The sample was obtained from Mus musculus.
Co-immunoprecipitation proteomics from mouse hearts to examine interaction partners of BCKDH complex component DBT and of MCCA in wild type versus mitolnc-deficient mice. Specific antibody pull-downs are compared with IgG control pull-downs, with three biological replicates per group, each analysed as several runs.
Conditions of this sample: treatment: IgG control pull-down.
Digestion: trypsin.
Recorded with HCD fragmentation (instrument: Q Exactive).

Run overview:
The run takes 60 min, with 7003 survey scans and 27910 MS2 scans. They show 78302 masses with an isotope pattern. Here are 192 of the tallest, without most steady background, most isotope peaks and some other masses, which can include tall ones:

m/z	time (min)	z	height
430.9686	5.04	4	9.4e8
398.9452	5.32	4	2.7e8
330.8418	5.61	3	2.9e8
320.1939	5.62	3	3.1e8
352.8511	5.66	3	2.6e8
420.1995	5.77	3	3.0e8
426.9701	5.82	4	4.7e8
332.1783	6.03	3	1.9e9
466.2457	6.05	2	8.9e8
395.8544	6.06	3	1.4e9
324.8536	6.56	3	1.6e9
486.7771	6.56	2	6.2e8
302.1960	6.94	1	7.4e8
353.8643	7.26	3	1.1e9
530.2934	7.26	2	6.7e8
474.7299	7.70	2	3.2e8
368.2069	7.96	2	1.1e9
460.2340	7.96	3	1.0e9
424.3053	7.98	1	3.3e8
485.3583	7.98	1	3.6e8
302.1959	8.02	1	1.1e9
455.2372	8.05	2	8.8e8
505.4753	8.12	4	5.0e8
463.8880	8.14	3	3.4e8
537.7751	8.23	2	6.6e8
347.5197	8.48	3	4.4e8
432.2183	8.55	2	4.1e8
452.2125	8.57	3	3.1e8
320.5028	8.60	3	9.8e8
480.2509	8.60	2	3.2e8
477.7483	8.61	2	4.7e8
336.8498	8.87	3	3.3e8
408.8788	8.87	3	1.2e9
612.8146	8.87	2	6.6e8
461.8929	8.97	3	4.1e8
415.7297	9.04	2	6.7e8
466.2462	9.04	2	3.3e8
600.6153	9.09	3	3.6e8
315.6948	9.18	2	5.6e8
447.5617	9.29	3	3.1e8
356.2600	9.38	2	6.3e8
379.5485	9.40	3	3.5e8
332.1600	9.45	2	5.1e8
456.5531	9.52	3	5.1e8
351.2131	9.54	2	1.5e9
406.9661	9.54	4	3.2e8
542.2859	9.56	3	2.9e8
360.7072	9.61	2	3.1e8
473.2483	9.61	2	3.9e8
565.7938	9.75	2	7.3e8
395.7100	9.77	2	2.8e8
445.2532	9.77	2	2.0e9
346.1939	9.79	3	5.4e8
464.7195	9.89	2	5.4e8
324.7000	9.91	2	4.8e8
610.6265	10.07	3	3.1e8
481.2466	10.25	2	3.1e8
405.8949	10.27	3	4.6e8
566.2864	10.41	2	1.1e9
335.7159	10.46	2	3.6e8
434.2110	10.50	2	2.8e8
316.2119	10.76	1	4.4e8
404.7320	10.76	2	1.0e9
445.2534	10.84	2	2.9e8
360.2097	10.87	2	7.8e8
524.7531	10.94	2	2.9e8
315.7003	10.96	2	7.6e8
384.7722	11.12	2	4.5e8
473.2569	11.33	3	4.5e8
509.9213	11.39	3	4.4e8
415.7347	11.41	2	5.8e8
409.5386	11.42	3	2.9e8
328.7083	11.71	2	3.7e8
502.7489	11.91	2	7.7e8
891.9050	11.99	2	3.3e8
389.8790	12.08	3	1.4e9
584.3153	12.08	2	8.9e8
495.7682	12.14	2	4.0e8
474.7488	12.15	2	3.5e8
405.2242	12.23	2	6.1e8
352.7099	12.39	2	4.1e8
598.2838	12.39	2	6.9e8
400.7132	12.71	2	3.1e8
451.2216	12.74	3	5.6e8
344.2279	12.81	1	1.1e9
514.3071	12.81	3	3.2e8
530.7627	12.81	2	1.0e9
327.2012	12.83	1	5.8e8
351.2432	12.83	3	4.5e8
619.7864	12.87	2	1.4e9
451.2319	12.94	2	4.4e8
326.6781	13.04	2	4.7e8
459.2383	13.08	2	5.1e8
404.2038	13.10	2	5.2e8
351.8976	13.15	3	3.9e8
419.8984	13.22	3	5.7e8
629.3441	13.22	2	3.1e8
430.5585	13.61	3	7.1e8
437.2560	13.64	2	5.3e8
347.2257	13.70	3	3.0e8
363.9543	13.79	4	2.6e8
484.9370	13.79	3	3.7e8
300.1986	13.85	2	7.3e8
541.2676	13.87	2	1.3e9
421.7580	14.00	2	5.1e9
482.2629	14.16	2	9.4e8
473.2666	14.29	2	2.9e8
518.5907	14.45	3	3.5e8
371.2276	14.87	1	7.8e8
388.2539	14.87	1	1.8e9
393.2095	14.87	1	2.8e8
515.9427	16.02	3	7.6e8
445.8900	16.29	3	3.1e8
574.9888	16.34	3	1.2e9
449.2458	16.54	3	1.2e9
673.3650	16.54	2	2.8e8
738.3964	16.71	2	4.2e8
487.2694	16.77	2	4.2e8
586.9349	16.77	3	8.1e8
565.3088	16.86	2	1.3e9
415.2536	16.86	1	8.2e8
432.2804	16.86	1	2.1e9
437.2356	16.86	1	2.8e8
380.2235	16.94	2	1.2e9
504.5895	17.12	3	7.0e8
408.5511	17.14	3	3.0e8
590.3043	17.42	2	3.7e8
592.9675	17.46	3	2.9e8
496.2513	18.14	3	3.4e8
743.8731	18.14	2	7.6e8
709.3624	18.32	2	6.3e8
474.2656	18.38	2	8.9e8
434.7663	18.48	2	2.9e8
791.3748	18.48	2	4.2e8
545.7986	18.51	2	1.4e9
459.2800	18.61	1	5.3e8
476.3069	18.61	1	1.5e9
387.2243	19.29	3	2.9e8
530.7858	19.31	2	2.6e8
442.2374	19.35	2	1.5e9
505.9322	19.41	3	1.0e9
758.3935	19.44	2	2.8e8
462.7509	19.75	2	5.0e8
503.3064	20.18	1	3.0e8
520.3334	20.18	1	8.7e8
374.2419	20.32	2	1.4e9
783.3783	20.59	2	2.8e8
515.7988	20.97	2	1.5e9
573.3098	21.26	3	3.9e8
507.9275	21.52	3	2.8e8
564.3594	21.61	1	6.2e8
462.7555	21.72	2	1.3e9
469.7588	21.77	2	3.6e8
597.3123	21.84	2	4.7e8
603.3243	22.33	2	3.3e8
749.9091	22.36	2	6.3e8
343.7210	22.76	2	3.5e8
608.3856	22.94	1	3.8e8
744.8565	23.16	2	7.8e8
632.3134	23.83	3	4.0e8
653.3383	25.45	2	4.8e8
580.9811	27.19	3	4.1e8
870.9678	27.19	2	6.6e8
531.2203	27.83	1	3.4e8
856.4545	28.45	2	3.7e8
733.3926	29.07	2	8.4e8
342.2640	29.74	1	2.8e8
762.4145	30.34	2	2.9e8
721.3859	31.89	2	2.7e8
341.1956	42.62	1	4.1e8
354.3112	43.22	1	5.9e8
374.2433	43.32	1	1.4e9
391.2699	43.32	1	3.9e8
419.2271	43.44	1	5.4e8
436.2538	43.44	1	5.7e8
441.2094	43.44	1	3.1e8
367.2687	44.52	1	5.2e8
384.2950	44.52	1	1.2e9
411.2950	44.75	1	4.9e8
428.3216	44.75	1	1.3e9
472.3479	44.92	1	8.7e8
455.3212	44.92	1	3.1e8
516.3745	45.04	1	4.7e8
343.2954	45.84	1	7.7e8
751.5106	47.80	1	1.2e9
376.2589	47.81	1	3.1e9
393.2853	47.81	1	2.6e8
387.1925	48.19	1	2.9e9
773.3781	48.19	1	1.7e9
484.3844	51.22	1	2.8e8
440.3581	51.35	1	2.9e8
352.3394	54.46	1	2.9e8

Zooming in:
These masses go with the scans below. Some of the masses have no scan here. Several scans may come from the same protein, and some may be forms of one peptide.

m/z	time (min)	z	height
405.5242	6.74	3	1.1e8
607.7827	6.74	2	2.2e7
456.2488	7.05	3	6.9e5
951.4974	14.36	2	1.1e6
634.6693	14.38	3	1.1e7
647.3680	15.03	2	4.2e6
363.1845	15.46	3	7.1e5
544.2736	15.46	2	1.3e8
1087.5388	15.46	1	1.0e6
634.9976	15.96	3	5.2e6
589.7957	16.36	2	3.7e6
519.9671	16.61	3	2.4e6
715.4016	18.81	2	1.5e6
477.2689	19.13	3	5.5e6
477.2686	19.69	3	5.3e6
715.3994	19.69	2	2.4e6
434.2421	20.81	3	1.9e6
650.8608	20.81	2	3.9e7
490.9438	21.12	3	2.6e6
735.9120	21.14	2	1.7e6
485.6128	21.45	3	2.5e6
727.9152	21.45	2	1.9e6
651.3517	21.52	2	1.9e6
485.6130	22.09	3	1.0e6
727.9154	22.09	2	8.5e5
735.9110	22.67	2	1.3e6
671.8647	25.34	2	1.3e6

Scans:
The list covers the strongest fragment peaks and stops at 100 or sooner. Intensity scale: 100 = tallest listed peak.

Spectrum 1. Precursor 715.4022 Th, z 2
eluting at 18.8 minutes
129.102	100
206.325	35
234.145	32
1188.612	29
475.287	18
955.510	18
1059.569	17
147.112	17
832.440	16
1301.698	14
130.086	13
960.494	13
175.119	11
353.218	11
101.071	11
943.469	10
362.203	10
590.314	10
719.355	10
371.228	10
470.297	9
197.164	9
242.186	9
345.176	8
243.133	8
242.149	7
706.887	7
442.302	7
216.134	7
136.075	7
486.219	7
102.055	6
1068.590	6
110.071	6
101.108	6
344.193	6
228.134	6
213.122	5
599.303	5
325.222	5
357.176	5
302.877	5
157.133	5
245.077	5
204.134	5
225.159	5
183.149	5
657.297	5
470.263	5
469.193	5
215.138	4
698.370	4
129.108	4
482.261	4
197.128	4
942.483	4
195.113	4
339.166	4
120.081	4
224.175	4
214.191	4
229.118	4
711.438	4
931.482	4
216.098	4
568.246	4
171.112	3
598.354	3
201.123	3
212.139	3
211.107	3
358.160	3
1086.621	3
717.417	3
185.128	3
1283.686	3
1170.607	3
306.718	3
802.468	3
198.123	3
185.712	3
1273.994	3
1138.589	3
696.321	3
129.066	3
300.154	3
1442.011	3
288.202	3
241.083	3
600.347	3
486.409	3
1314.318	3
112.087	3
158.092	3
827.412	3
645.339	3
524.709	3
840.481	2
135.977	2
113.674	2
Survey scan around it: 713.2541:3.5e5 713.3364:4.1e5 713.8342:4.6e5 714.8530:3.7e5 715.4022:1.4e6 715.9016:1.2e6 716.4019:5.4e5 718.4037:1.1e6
First choice: KLEVQLQ[Deamidated]DLQSK (confidence 99%)
Peak assignments:
101.071  immonium Q
101.108  a1
102.055  immonium E
129.102  y1-H2O
130.086  y1-NH3
147.112  y1
201.123  internal-EV-CO
211.107  internal-EV-H2O
214.191  a2
215.138  internal-LE-CO
216.098  internal-QS
216.134  y2-H2O
224.175  b2-H2O
225.159  b2-NH3
228.134  internal-VQ
229.118  internal-EV
234.145  y2
242.149  internal-QL
242.186  b2
243.133  internal-LE
245.077  internal-Q[Deamidated]D
339.166  internal-EVQ-H2O
344.193  y3-H2O
345.176  y3-NH3
353.218  b3-H2O
357.176  internal-EVQ
358.160  internal-LQ[Deamidated]D
362.203  y3
371.228  b3
442.302  a4
470.263  internal-LEVQ
470.297  b4
475.287  y4
486.219  internal-QLQ[Deamidated]D
590.314  y5
598.354  b5
706.887  precursor-NH3^2
711.438  b6
719.355  y6
832.440  y7
840.481  b7
942.483  y8-H2O
943.469  y8-NH3
955.510  b8
960.494  y8
1059.569  y9
1068.590  b9
1170.607  y10-H2O
1188.612  y10
1283.686  b11
1301.698  y11

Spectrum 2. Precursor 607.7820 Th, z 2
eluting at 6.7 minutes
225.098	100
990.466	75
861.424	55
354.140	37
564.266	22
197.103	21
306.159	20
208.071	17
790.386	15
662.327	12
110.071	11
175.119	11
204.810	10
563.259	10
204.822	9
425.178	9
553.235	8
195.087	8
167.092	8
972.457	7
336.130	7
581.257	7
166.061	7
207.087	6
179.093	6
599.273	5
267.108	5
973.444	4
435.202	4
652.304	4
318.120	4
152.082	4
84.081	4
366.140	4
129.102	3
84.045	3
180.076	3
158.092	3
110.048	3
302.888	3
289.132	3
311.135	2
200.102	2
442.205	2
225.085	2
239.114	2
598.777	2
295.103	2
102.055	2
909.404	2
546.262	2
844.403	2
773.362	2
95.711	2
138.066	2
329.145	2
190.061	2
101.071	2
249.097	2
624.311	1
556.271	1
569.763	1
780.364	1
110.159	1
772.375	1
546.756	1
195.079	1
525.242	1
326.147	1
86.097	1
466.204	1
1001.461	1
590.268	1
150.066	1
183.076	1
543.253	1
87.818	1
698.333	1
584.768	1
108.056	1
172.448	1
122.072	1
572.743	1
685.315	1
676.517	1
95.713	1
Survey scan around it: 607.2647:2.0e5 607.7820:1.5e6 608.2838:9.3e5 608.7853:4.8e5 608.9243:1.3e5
First choice: SHEAQVQEMR (confidence 99%)
Peak assignments:
84.045  immonium E-H2O
101.071  immonium Q
102.055  immonium E
110.071  immonium H
158.092  y1-NH3
175.119  y1
197.103  a2
200.102  internal-AQ
207.087  b2-H2O
225.098  b2
239.114  internal-HE-CO
249.097  internal-HE-H2O
267.108  internal-HE
289.132  y2-NH3
306.159  y2
311.135  internal-EAQ-H2O
326.147  a3
329.145  internal-EAQ
336.130  b3-H2O
354.140  b3
425.178  b4
435.202  y3
466.204  internal-HEAQ
525.242  a5
553.235  b5
563.259  y4
564.266  y9^2
598.777  precursor-H2O^2
599.273  precursor-NH3^2
624.311  a6
652.304  b6
662.327  y5
772.375  y6-H2O
773.362  y6-NH3
780.364  b7
790.386  y6
844.403  y7-NH3
861.424  y7
909.404  b8
972.457  y8-H2O
973.444  y8-NH3
990.466  y8

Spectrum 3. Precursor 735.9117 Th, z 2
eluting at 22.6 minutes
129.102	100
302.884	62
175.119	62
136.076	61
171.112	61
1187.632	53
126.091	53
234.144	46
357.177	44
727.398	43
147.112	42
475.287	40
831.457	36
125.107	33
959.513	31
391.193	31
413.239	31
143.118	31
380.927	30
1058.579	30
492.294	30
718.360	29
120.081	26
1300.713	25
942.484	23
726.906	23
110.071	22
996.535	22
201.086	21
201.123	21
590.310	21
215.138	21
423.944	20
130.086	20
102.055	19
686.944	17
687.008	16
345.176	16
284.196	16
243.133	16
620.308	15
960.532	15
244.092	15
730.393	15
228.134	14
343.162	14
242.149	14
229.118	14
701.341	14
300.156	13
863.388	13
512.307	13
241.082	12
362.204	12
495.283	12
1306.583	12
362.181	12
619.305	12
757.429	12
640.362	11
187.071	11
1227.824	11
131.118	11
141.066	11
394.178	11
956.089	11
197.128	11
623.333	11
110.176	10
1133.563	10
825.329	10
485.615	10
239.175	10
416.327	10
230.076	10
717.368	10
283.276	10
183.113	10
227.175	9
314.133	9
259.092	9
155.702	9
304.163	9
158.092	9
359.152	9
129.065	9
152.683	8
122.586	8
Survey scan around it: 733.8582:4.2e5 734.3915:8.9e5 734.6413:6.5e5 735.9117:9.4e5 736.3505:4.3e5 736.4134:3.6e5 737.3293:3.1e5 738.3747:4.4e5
Compared with scan 1, this peptide measures about 41.02 Da heavier. Shared peaks include scan 1's y1, y2, y3, y4 and y5. Shifted by that mass: scan 1's b8 to 996.535.
First choice: [Acetyl]-KLEVQLQDLQSK (confidence 75%); else K[Acetyl]LEVQLQDLQSK (confidence 20%)
Too few site-determining ions to place the modification firmly.
Peak assignments for the leading candidate:
102.055  immonium E
129.102  y1-H2O
130.086  y1-NH3
143.118  a1
147.112  y1
171.112  b1
234.144  y2
284.196  b2
345.176  y3-NH3
357.177  internal-EVQ
362.204  y3
413.239  b3
475.287  y4
495.283  b4-NH3
512.307  b4
590.310  y5
623.333  b5-NH3
640.362  b5
701.341  y6-NH3
726.906  precursor-H2O^2
727.398  precursor-NH3^2
831.457  y7
942.484  y8-NH3
959.513  y8
996.535  b8
1058.579  y9
1187.632  y10
1300.713  y11

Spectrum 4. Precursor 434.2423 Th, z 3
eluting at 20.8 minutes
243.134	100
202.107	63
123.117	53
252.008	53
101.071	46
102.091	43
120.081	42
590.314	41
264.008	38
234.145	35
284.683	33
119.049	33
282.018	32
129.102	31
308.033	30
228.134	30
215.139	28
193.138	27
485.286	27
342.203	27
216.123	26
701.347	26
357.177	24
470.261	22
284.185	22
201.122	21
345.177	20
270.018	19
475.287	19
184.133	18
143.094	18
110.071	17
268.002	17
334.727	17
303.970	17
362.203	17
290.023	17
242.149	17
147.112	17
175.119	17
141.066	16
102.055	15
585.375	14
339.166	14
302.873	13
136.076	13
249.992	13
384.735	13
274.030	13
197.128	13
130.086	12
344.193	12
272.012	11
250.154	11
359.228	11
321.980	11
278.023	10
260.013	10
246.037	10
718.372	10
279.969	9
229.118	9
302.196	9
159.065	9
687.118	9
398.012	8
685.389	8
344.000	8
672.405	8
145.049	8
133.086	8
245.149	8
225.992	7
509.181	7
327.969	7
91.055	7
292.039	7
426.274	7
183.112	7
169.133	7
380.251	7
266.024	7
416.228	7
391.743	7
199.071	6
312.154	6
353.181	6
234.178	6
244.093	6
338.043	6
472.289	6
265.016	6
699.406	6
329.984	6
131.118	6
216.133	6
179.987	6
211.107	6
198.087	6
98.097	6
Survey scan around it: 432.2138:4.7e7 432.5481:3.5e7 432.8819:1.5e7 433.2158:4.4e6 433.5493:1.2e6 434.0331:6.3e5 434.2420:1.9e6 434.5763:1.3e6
Compared with scan 1, this peptide measures about 129.08 Da lighter. The peaks in common include that scan's y1, y2, y3, y4 and y5.
First choice: LEVQLQDLQSK (confidence 99%)
Peak assignments:
101.071  immonium Q
102.055  immonium E
129.102  y1-H2O
130.086  y1-NH3
147.112  y1
215.139  a2
216.133  y2-H2O
234.145  y2
243.134  b2
339.166  internal-EVQ-H2O
342.203  b3
344.193  y3-H2O
345.177  y3-NH3
357.177  internal-EVQ
362.203  y3
416.228  y7^2
470.261  b4
475.287  y4
590.314  y5
701.347  y6-NH3
718.372  y6

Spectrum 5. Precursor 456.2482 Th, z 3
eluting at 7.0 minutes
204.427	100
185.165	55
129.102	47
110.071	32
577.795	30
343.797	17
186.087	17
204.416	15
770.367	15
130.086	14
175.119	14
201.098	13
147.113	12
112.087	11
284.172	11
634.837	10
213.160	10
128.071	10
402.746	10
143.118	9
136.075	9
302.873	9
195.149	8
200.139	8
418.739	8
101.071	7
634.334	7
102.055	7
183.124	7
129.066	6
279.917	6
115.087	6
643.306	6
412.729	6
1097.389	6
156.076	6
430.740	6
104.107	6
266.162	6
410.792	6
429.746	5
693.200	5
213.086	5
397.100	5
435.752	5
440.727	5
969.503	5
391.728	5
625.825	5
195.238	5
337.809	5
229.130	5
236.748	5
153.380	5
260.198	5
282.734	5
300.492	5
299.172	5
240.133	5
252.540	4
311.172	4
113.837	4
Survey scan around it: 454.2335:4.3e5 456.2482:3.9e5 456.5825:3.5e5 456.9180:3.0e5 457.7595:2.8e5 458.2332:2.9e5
First choice: VLGQAKQ[Deamidated]EVEHK (confidence 95%)
Peak assignments:
101.071  immonium Q
102.055  immonium E
110.071  immonium H
129.102  y1-H2O
130.086  y1-NH3
147.113  y1
185.165  a2
195.149  b2-H2O
213.160  b2
266.162  y2-H2O
284.172  y2
299.172  internal-LGQ
440.727  y7-H2O^2
577.795  y10^2
625.825  y11-NH3^2
634.334  y11^2
634.837  y11^2+i
770.367  y6
969.503  y8

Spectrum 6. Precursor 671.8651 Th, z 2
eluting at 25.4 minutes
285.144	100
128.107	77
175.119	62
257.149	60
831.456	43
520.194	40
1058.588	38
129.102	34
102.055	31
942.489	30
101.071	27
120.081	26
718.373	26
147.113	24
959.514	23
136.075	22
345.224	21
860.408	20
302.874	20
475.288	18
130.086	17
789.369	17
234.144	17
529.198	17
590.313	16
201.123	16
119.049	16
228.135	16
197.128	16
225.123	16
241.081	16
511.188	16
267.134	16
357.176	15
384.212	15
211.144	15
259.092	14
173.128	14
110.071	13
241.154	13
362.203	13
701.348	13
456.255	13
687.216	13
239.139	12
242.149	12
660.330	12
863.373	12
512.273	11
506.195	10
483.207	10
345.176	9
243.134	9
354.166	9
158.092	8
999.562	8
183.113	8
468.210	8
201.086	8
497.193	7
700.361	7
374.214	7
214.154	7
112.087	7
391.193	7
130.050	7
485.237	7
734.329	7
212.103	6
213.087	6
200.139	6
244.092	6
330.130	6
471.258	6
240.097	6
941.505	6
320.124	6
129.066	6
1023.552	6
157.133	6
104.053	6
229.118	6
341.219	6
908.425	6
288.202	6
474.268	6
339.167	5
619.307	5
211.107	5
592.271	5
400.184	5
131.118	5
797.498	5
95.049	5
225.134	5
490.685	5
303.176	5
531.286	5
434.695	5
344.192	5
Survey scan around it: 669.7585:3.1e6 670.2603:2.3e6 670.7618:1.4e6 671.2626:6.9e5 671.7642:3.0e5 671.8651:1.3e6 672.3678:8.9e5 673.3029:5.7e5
Against scan 4, this peptide measures about 42.01 Da heavier. Recurring here: that scan's y1, y2, y3, y4, y5 and y6. Moved by the same mass: scan 4's b2 to 285.144, b3 to 384.212, b4 to 512.273.
First choice: [Acetyl]-LEVQLQDLQSK (confidence 80%); else something unlisted (confidence 20%)
Peak assignments:
101.071  immonium Q
102.055  immonium E
128.107  a1
129.102  y1-H2O
130.086  y1-NH3
147.113  y1
234.144  y2
257.149  a2
267.134  b2-H2O
285.144  b2
339.167  internal-EVQ-H2O
341.219  internal-VQL
344.192  y3-H2O
345.176  y3-NH3
357.176  internal-EVQ
362.203  y3
384.212  b3
471.258  y8-H2O^2
475.288  y4
485.237  internal-QLQD
512.273  b4
590.313  y5
700.361  y6-H2O
701.348  y6-NH3
718.373  y6
831.456  y7
941.505  y8-H2O
942.489  y8-NH3
959.514  y8
1058.588  y9

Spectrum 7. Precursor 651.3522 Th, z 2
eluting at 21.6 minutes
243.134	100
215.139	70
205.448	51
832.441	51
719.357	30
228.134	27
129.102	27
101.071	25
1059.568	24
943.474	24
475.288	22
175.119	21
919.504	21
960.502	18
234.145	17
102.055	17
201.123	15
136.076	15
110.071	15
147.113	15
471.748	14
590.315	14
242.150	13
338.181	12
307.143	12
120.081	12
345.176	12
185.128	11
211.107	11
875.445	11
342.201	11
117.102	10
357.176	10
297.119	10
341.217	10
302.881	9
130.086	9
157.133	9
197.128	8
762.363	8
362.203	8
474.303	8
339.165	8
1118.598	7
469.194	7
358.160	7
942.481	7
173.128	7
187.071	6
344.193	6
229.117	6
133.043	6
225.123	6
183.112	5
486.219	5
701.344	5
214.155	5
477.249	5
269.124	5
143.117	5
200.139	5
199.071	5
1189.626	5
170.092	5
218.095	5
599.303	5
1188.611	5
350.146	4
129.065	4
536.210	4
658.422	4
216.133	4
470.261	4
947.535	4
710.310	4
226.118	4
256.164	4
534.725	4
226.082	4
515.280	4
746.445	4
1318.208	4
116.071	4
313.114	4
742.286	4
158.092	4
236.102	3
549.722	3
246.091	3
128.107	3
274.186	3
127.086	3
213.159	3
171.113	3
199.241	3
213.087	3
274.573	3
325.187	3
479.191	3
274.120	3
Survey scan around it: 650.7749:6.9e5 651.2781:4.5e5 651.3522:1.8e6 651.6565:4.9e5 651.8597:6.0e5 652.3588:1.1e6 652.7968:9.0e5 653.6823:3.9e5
Relative to scan 4, the neutral mass is about 0.98 Da heavier. Recurring here: scan 4's b2, b3, b4, y1, y2, y3, y4 and y5. Shifted by that mass: that scan's y6 to 719.357.
First choice: LEVQLQ[Deamidated]DLQSK (confidence 99%)
Peak assignments:
101.071  immonium Q
102.055  immonium E
129.102  y1-H2O
130.086  y1-NH3
147.113  y1
200.139  internal-VQ-CO
201.123  internal-EV-CO
211.107  internal-EV-H2O
214.155  internal-QL-CO
215.139  a2
216.133  y2-H2O
225.123  b2-H2O
228.134  internal-VQ
229.117  internal-EV
234.145  y2
242.150  internal-QL
243.134  b2
339.165  internal-EVQ-H2O
341.217  internal-VQL
342.201  b3
344.193  y3-H2O
345.176  y3-NH3
357.176  internal-EVQ
358.160  internal-LQ[Deamidated]D
362.203  y3
470.261  b4
471.748  y8-H2O^2
475.288  y4
486.219  internal-QLQ[Deamidated]D
590.315  y5
701.344  y6-H2O
719.357  y6
832.441  y7
942.481  y8-H2O
943.474  y8-NH3
960.502  y8
1059.568  y9
1188.611  y10

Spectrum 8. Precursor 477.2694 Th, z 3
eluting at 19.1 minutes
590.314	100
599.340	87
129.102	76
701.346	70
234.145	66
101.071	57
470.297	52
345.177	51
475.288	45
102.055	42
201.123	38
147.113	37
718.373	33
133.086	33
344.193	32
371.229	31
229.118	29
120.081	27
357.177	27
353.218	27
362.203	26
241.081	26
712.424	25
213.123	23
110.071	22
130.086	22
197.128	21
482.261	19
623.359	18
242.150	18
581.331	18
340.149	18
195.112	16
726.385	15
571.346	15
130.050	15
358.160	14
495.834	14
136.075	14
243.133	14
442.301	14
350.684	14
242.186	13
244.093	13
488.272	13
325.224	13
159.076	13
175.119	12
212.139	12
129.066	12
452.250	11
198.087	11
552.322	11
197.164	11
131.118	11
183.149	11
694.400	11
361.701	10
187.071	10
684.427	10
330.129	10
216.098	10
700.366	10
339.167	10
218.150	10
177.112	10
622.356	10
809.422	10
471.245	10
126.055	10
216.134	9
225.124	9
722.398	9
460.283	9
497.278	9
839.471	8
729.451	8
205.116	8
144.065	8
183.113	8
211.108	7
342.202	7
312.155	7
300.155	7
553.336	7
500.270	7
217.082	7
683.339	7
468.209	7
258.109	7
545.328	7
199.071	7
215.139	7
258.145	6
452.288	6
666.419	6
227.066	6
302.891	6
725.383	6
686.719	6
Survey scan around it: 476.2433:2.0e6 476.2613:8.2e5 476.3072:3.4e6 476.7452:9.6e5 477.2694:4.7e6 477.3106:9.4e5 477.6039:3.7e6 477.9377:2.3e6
Same neutral mass as scan 1, at another charge and at about the same time. A modification may sit on another residue here, which would move the fragments between the two sites. The peaks in common include scan 1's b2, b3, b4, y1, y2, y3, y4 and y5.
First choice: KLEVQ[Deamidated]LQDLQSK (confidence 99%)
Peak assignments:
101.071  immonium Q
102.055  immonium E
129.102  y1-H2O
130.086  y1-NH3
147.113  y1
177.112  b3-H2O^2
198.087  internal-QS-H2O
201.123  internal-EV-CO
211.108  internal-EV-H2O
215.139  internal-LE-CO
216.098  internal-QS
216.134  y2-H2O
225.124  internal-LE-H2O
229.118  internal-EV
234.145  y2
242.150  internal-LQ
242.186  b2
243.133  internal-LE
244.093  internal-QD
340.149  internal-EVQ[Deamidated]-H2O
342.202  internal-LEV
344.193  y3-H2O
345.177  y3-NH3
350.684  y6-H2O^2
353.218  b3-H2O
357.177  internal-LQD
358.160  internal-EVQ[Deamidated]
362.203  y3
371.229  b3
442.301  a4
452.288  b4-H2O
470.297  b4
471.245  internal-LEVQ[Deamidated]
475.288  y4
571.346  a5
581.331  b5-H2O
590.314  y5
599.340  b5
684.427  a6
700.366  y6-H2O
701.346  y6-NH3
712.424  b6
718.373  y6

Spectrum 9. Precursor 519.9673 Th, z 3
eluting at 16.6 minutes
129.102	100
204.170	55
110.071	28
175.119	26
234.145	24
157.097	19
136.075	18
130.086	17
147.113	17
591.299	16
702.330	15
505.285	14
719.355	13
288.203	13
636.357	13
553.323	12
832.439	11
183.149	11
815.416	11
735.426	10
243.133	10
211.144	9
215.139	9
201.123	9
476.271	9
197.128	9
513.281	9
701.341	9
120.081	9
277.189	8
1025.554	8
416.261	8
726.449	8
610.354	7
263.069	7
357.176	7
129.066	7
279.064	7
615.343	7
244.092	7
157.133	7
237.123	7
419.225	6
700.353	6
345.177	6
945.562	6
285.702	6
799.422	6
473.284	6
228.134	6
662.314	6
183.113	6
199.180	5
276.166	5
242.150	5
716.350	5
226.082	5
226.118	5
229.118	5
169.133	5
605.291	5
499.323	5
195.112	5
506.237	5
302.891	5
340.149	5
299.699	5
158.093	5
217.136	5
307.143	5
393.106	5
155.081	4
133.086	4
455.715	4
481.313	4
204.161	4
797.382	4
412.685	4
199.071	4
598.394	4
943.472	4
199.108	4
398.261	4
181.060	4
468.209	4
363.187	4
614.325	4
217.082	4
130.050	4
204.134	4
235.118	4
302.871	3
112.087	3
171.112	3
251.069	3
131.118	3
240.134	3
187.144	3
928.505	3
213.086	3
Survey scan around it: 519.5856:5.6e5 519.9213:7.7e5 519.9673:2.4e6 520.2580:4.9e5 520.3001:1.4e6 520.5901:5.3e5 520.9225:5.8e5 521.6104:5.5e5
Against scan 1, the neutral mass is about 128.09 Da heavier. The peaks in common include that scan's y1, y2, y6 and y7. Moved by the same mass: that scan's b3 to 499.323 (b4 here), b4 to 598.394 (b5 here), b5 to 726.449 (b6 here).
First choice: KKLEVQLQDLQ[Deamidated]SK (confidence 99%)
Peak assignments:
129.102  b2^2
130.086  y1-NH3
147.113  y1
234.145  y2
299.699  b5^2
345.177  y3-H2O
357.176  internal-EVQ
363.187  y3
476.271  y4
481.313  b4-H2O
499.323  b4
591.299  y5
598.394  b5
701.341  y6-H2O
702.330  y6-NH3
719.355  y6
726.449  b6
815.416  y7-NH3
832.439  y7
943.472  y8-NH3

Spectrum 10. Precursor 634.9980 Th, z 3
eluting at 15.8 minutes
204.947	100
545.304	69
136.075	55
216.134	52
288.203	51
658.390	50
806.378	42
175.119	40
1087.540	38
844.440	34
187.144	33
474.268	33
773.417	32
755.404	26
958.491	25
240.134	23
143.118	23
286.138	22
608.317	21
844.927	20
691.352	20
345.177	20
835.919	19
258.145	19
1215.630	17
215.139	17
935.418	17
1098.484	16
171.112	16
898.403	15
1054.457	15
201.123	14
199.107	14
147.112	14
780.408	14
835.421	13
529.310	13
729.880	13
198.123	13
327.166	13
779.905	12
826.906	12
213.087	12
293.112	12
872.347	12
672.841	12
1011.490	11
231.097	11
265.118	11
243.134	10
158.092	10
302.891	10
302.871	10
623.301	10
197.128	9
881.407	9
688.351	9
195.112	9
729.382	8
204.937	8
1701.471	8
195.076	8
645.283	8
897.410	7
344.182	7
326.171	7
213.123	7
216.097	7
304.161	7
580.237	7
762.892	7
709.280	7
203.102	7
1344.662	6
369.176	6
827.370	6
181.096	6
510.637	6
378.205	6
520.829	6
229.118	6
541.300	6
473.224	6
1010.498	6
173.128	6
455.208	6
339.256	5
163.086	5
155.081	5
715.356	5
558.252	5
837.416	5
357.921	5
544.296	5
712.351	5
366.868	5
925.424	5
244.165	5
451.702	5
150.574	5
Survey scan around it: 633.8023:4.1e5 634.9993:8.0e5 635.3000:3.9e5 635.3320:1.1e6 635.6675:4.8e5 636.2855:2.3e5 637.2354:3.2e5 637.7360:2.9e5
First choice: SKQ[Deamidated]TLEKENADLAGELR (confidence 99%)
Peak assignments:
158.092  y1-NH3
175.119  y1
187.144  internal-TL-CO
197.128  internal-TL-H2O
198.123  b2-H2O
199.107  b2-NH3
201.123  internal-DL-CO
203.102  internal-Q[Deamidated]T-CO
213.087  internal-Q[Deamidated]T-H2O
215.139  internal-TL
216.134  b2
229.118  internal-DL
231.097  internal-Q[Deamidated]T
243.134  internal-LE
258.145  internal-KQ[Deamidated]
288.203  y2
326.171  internal-Q[Deamidated]TL-H2O
327.166  b3-H2O
344.182  internal-Q[Deamidated]TL
345.177  b3
378.205  y7-H2O^2
473.224  internal-Q[Deamidated]TLE
474.268  y4
541.300  b5-H2O
545.304  y5
608.317  y11^2
623.301  b11^2
658.390  y6
672.841  y12^2
688.351  b6
715.356  b13^2
729.382  y13^2
729.880  y13^2+i
755.404  y7-H2O
773.417  y7
779.905  y14^2
780.408  y14^2+i
835.421  y15-H2O^2
835.919  y15-NH3^2
958.491  y9
1087.540  y10
1215.630  y11
1344.662  y12

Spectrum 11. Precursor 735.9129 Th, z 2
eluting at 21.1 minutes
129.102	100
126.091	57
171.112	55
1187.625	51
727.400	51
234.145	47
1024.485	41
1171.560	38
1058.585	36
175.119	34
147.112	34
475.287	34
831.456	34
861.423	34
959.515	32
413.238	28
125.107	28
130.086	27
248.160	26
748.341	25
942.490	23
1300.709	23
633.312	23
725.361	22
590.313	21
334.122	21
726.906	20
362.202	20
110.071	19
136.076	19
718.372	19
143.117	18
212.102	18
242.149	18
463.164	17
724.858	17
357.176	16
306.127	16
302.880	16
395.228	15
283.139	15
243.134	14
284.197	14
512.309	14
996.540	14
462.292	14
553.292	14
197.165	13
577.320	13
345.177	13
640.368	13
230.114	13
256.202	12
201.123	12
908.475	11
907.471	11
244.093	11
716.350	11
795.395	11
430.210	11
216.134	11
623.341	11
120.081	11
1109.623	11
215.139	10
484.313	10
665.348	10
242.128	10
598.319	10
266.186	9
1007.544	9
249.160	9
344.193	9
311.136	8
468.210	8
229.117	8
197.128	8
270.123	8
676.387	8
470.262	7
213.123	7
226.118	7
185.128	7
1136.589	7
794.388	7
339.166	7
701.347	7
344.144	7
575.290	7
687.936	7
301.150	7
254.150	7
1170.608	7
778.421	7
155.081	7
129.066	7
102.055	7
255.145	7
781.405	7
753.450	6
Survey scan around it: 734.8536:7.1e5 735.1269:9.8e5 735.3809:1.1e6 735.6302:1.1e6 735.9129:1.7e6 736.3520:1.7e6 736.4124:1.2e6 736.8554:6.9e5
Relative to scan 1, this peptide measures about 41.02 Da heavier. Recurring here: that scan's y1, y2, y3, y4 and y5. Moved by the same mass: that scan's b8 to 996.540, b9 to 1109.623.
First choice: [Acetyl]-KLEVQLQDLQSK (confidence 95%)
Peak assignments:
102.055  immonium E
129.102  y1-H2O
130.086  y1-NH3
143.117  a1
147.112  y1
171.112  b1
201.123  internal-EV-CO
215.139  internal-LE-CO
216.134  y2-H2O
229.117  internal-EV
234.145  y2
242.149  internal-QL
243.134  internal-LE
244.093  internal-QD
256.202  a2
266.186  b2-H2O
284.197  b2
339.166  internal-EVQ-H2O
344.193  y3-H2O
345.177  y3-NH3
357.176  internal-EVQ
362.202  y3
395.228  b3-H2O
413.238  b3
470.262  internal-LEVQ
475.287  y4
484.313  a4
512.309  b4
590.313  y5
623.341  b5-NH3
640.368  b5
701.347  y6-NH3
718.372  y6
726.906  precursor-H2O^2
727.400  precursor-NH3^2
753.450  b6
831.456  y7
942.490  y8-NH3
959.515  y8
996.540  b8
1058.585  y9
1109.623  b9
1170.608  y10-NH3
1187.625  y10
1300.709  y11
Likely also present: AGTAFYIDQC[Carbamidomethyl]AVR/2 at m/z 736.36, with b2 129.066, y1 175.119, b3 230.114, b4 301.150, y5 633.312, y6 748.341, y7 861.423, y8 1024.485, y9 1171.560

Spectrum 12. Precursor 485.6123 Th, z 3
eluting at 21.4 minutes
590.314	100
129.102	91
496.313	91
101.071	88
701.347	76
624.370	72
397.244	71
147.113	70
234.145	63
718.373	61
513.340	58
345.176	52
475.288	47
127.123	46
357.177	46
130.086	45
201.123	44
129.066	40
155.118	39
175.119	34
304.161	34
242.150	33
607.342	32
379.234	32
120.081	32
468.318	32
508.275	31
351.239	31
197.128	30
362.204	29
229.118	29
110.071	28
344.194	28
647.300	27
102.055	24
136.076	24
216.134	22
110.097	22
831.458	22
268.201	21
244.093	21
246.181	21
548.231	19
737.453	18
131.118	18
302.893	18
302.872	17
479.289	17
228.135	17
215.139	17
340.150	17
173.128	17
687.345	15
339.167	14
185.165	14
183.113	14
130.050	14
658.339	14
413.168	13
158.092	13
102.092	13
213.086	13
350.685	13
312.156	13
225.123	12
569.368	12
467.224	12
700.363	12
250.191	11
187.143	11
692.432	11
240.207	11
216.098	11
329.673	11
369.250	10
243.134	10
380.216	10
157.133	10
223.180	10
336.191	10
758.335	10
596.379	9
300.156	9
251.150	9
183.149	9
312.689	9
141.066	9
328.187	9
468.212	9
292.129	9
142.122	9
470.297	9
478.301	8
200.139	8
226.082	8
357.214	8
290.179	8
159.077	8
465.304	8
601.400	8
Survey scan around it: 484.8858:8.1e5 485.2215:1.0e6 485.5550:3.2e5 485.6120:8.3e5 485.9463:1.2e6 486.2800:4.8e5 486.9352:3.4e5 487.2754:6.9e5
Compared with scan 11, the neutral mass is about 16.00 Da lighter. Recurring here: scan 11's y1, y2, y3, y4, y5, y6 and y7. Shifted by that mass: that scan's b1 to 155.118, b2 to 268.201, b3 to 397.244, b4 to 496.313, b5 to 624.370.
First choice: [Delta:H(2)C(2)]-KLEVQLQDLQSK (confidence 90%)
Peak assignments:
101.071  immonium Q
102.055  immonium E
127.123  a1
129.102  y1-H2O
130.086  y1-NH3
147.113  y1
155.118  b1
200.139  internal-VQ-CO
201.123  internal-EV-CO
215.139  internal-LE-CO
216.098  internal-QS
216.134  y2-H2O
225.123  internal-LE-H2O
228.135  internal-VQ
229.118  internal-EV
234.145  y2
240.207  a2
242.150  internal-QL
243.134  internal-LE
244.093  internal-QD
250.191  b2-H2O
268.201  b2
312.689  b5^2
339.167  internal-EVQ-H2O
344.194  y3-H2O
345.176  y3-NH3
350.685  y6-H2O^2
357.177  internal-EVQ
362.204  y3
369.250  a3
379.234  b3-H2O
380.216  b3-NH3
397.244  b3
468.318  a4
475.288  y4
478.301  b4-H2O
479.289  b4-NH3
496.313  b4
590.314  y5
596.379  a5
607.342  b5-NH3
624.370  b5
700.363  y6-H2O
701.347  y6-NH3
718.373  y6
737.453  b6
831.458  y7

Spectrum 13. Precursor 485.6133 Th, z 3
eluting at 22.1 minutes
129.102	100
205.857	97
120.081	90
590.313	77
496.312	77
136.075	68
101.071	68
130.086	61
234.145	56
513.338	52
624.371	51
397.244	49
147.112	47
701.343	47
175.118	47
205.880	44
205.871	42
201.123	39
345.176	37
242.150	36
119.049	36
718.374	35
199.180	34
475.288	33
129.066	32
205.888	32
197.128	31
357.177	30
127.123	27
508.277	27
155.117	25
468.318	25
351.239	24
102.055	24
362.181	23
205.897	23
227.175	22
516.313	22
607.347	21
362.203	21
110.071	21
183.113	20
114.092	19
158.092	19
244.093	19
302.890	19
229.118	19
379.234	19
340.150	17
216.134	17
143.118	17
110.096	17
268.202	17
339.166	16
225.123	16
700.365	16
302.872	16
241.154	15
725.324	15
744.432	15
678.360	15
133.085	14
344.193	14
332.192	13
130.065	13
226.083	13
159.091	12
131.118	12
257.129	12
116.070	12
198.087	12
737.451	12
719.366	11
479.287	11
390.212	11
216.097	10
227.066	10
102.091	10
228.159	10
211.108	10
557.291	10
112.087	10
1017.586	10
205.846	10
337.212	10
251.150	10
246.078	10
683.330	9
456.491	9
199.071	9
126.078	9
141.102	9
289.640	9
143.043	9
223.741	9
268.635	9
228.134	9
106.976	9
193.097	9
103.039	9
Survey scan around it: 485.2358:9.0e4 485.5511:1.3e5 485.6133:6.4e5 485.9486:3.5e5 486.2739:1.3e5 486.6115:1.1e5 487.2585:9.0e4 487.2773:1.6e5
Same precursor as scan 12. The peaks in common include scan 12's b5, b6, y1, y2, y3, y4, y5 and y6.
First choice: [Delta:H(2)C(2)]-KLEVQLQDLQSK (confidence 85%); else something unlisted (confidence 15%)
Peak assignments:
101.071  immonium Q
102.055  immonium E
127.123  a1
129.102  y1-H2O
130.086  y1-NH3
147.112  y1
155.117  b1
216.134  y2-H2O
234.145  y2
268.202  b2
339.166  internal-EVQ-H2O
344.193  y3-H2O
345.176  y3-NH3
357.177  internal-EVQ
362.203  y3
379.234  b3-H2O
397.244  b3
468.318  a4
475.288  y4
479.287  b4-NH3
496.312  b4
590.313  y5
607.347  b5-NH3
624.371  b5
700.365  y6-H2O
701.343  y6-NH3
718.374  y6
737.451  b6

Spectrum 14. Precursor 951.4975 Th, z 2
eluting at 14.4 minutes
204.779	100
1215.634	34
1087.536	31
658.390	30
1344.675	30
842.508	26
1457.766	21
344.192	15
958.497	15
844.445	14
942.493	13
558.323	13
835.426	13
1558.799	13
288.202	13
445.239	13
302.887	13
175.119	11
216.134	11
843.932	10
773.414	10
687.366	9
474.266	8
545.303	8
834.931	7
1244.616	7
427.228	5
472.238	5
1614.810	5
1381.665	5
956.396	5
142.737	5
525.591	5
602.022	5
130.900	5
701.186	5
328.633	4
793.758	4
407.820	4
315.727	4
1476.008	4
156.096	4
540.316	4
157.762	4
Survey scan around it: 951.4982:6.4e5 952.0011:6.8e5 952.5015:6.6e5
Relative to scan 10, this peptide measures about 0.99 Da lighter. The peaks in common include that scan's y4, y5, y6, y7, y9, y10, y11 and y12. Shifted by that mass: that scan's b3 to 344.192, b6 to 687.366.
First choice: SKQTLEKENADLAGELR (confidence 99%)
Peak assignments:
175.119  y1
216.134  b2
288.202  y2
344.192  b3
427.228  b4-H2O
445.239  b4
472.238  internal-QTLE
474.266  y4
540.316  b5-H2O
545.303  y5
558.323  b5
658.390  y6
687.366  b6
773.414  y7
834.931  y15-H2O^2
835.426  y15-NH3^2
843.932  y15^2
844.445  y8
942.493  precursor-H2O^2
958.497  y9
1087.536  y10
1215.634  y11
1244.616  b11
1344.675  y12
1457.766  y13
1558.799  y14

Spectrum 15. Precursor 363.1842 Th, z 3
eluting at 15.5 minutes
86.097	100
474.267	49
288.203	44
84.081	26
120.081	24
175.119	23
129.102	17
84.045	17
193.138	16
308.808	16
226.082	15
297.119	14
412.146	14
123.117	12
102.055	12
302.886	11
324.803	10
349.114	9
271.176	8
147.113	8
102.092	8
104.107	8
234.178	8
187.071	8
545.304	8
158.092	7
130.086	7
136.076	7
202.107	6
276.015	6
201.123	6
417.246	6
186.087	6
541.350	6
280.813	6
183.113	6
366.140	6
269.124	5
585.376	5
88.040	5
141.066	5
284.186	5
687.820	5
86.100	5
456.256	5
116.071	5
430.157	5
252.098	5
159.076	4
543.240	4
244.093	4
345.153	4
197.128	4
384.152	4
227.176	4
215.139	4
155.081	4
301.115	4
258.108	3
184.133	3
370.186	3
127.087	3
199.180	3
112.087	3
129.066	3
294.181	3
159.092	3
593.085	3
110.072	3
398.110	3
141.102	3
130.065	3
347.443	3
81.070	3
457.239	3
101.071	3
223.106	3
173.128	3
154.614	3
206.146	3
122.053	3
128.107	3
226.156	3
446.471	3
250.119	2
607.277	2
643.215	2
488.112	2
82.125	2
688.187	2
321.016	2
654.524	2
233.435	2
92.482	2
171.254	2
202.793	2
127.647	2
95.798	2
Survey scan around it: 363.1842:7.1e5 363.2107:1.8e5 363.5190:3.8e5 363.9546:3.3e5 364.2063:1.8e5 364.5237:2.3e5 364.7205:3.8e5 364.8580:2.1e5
Against scan 14, this peptide measures about 814.45 Da lighter. Shared peaks include that scan's y1, y2, y4 and y5. Shifted by that mass: that scan's b11 to 430.157 (b4 here).
First choice: ENADLAGELR (confidence 99%)
Peak assignments:
84.045  immonium E-H2O
86.097  immonium L/I
88.040  immonium D
101.071  internal-AG-CO
102.055  a1
112.087  immonium R-NH3
129.066  internal-AG
158.092  y1-NH3
159.076  internal-AD-CO
175.119  y1
186.087  internal-NA
187.071  internal-AD
226.082  b2-H2O
244.093  b2
258.108  internal-AGE
271.176  y2-NH3
288.203  y2
297.119  b3-H2O
301.115  internal-NAD
412.146  b4-H2O
417.246  y3
430.157  b4
456.256  y4-H2O
457.239  y4-NH3
474.267  y4
543.240  b5
545.304  y5

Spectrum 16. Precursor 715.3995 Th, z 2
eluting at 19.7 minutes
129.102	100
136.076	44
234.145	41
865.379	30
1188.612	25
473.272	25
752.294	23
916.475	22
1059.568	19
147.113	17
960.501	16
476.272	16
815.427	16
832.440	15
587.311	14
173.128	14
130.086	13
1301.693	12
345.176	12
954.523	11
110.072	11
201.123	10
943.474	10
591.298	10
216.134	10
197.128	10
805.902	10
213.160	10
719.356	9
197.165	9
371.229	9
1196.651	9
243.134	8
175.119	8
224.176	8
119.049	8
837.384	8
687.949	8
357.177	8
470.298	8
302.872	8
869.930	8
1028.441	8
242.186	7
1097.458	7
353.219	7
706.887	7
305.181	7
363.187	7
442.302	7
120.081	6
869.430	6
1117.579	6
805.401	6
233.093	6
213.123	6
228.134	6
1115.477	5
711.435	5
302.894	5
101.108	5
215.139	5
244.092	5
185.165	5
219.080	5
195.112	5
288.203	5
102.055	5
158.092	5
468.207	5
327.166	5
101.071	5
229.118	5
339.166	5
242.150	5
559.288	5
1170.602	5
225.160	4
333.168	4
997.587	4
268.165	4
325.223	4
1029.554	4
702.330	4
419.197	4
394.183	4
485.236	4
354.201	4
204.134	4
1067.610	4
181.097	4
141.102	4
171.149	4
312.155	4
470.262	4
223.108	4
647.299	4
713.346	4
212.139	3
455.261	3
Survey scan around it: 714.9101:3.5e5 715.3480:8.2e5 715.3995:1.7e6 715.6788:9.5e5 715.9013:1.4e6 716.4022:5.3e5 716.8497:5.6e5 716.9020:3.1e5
The same neutral mass as scan 8, at another charge. A modification may sit on another residue here, which would move the fragments between the two sites. Shared peaks include that scan's b2, b3, b4, y1 and y2.
First choice: KLEVQLQDLQ[Deamidated]SK (confidence 99%)
Peak assignments:
101.071  immonium Q
101.108  a1
102.055  immonium E
129.102  y1-H2O
130.086  y1-NH3
147.113  y1
216.134  y2-H2O
224.176  b2-H2O
225.160  b2-NH3
234.145  y2
242.186  b2
339.166  internal-EVQ-H2O
345.176  y3-H2O
353.219  b3-H2O
354.201  b3-NH3
357.177  internal-EVQ
363.187  y3
371.229  b3
442.302  a4
470.262  internal-LEVQ
470.298  b4
476.272  y4
485.236  internal-QLQD
591.298  y5
702.330  y6-NH3
706.887  precursor-NH3^2
711.435  b6
719.356  y6
832.440  y7
943.474  y8-NH3
954.523  b8
960.501  y8
1059.568  y9
1067.610  b9
1170.602  y10-H2O
1188.612  y10
1196.651  b10
1301.693  y11

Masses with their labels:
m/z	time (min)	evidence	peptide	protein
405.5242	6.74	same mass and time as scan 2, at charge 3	SHEAQVQEMR	Myh11
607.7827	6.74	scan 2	SHEAQVQEMR	Myh11
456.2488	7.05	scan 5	VLGQAKQ[Deamidated]EVEHK	Myh11
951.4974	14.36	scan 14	SKQTLEKENADLAGELR	Myh11
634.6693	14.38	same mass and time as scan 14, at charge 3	SKQTLEKENADLAGELR	Myh11
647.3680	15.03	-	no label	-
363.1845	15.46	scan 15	ENADLAGELR	Myh11
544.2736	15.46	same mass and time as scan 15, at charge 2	ENADLAGELR	Myh11
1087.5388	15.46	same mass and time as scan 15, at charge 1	ENADLAGELR	Myh11
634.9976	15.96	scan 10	SKQ[Deamidated]TLEKENADLAGELR	Myh11
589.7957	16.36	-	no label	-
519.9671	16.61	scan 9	KKLEVQLQDLQ[Deamidated]SK	Myh11
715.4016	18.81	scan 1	KLEVQLQ[Deamidated]DLQSK	Myh11
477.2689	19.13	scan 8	KLEVQ[Deamidated]LQDLQSK	Myh11
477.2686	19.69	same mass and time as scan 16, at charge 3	KLEVQLQDLQ[Deamidated]SK	Myh11
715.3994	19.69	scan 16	KLEVQLQDLQ[Deamidated]SK	Myh11
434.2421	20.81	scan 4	LEVQLQDLQSK	Myh11
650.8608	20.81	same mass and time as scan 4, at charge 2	LEVQLQDLQSK	Myh11
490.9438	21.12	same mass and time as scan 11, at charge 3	[Acetyl]-KLEVQLQDLQSK	Myh11
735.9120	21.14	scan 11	[Acetyl]-KLEVQLQDLQSK	Myh11
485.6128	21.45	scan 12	[Delta:H(2)C(2)]-KLEVQLQDLQSK	Myh11
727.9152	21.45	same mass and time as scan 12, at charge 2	[Delta:H(2)C(2)]-KLEVQLQDLQSK	Myh11
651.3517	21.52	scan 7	LEVQLQ[Deamidated]DLQSK	Myh11
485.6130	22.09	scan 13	[Delta:H(2)C(2)]-KLEVQLQDLQSK	Myh11
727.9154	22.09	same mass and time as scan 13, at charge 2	[Delta:H(2)C(2)]-KLEVQLQDLQSK	Myh11
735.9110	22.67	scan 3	[Acetyl]-KLEVQLQDLQSK (site uncertain)	Myh11
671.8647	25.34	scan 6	[Acetyl]-LEVQLQDLQSK (uncertain)	Myh11, if the peptide is right

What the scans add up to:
- Scans 1, 2, 3, 4, 5, 7, 8, 9, 10, 11, 12, 13, 14, 15 and 16: 7 peptides of Myosin-11 (Myh11, O08638). These scans cover residues 1189-1198, 1225-1253 and 1255-1267 of its 1972 residues. Scan 6 may belong here too.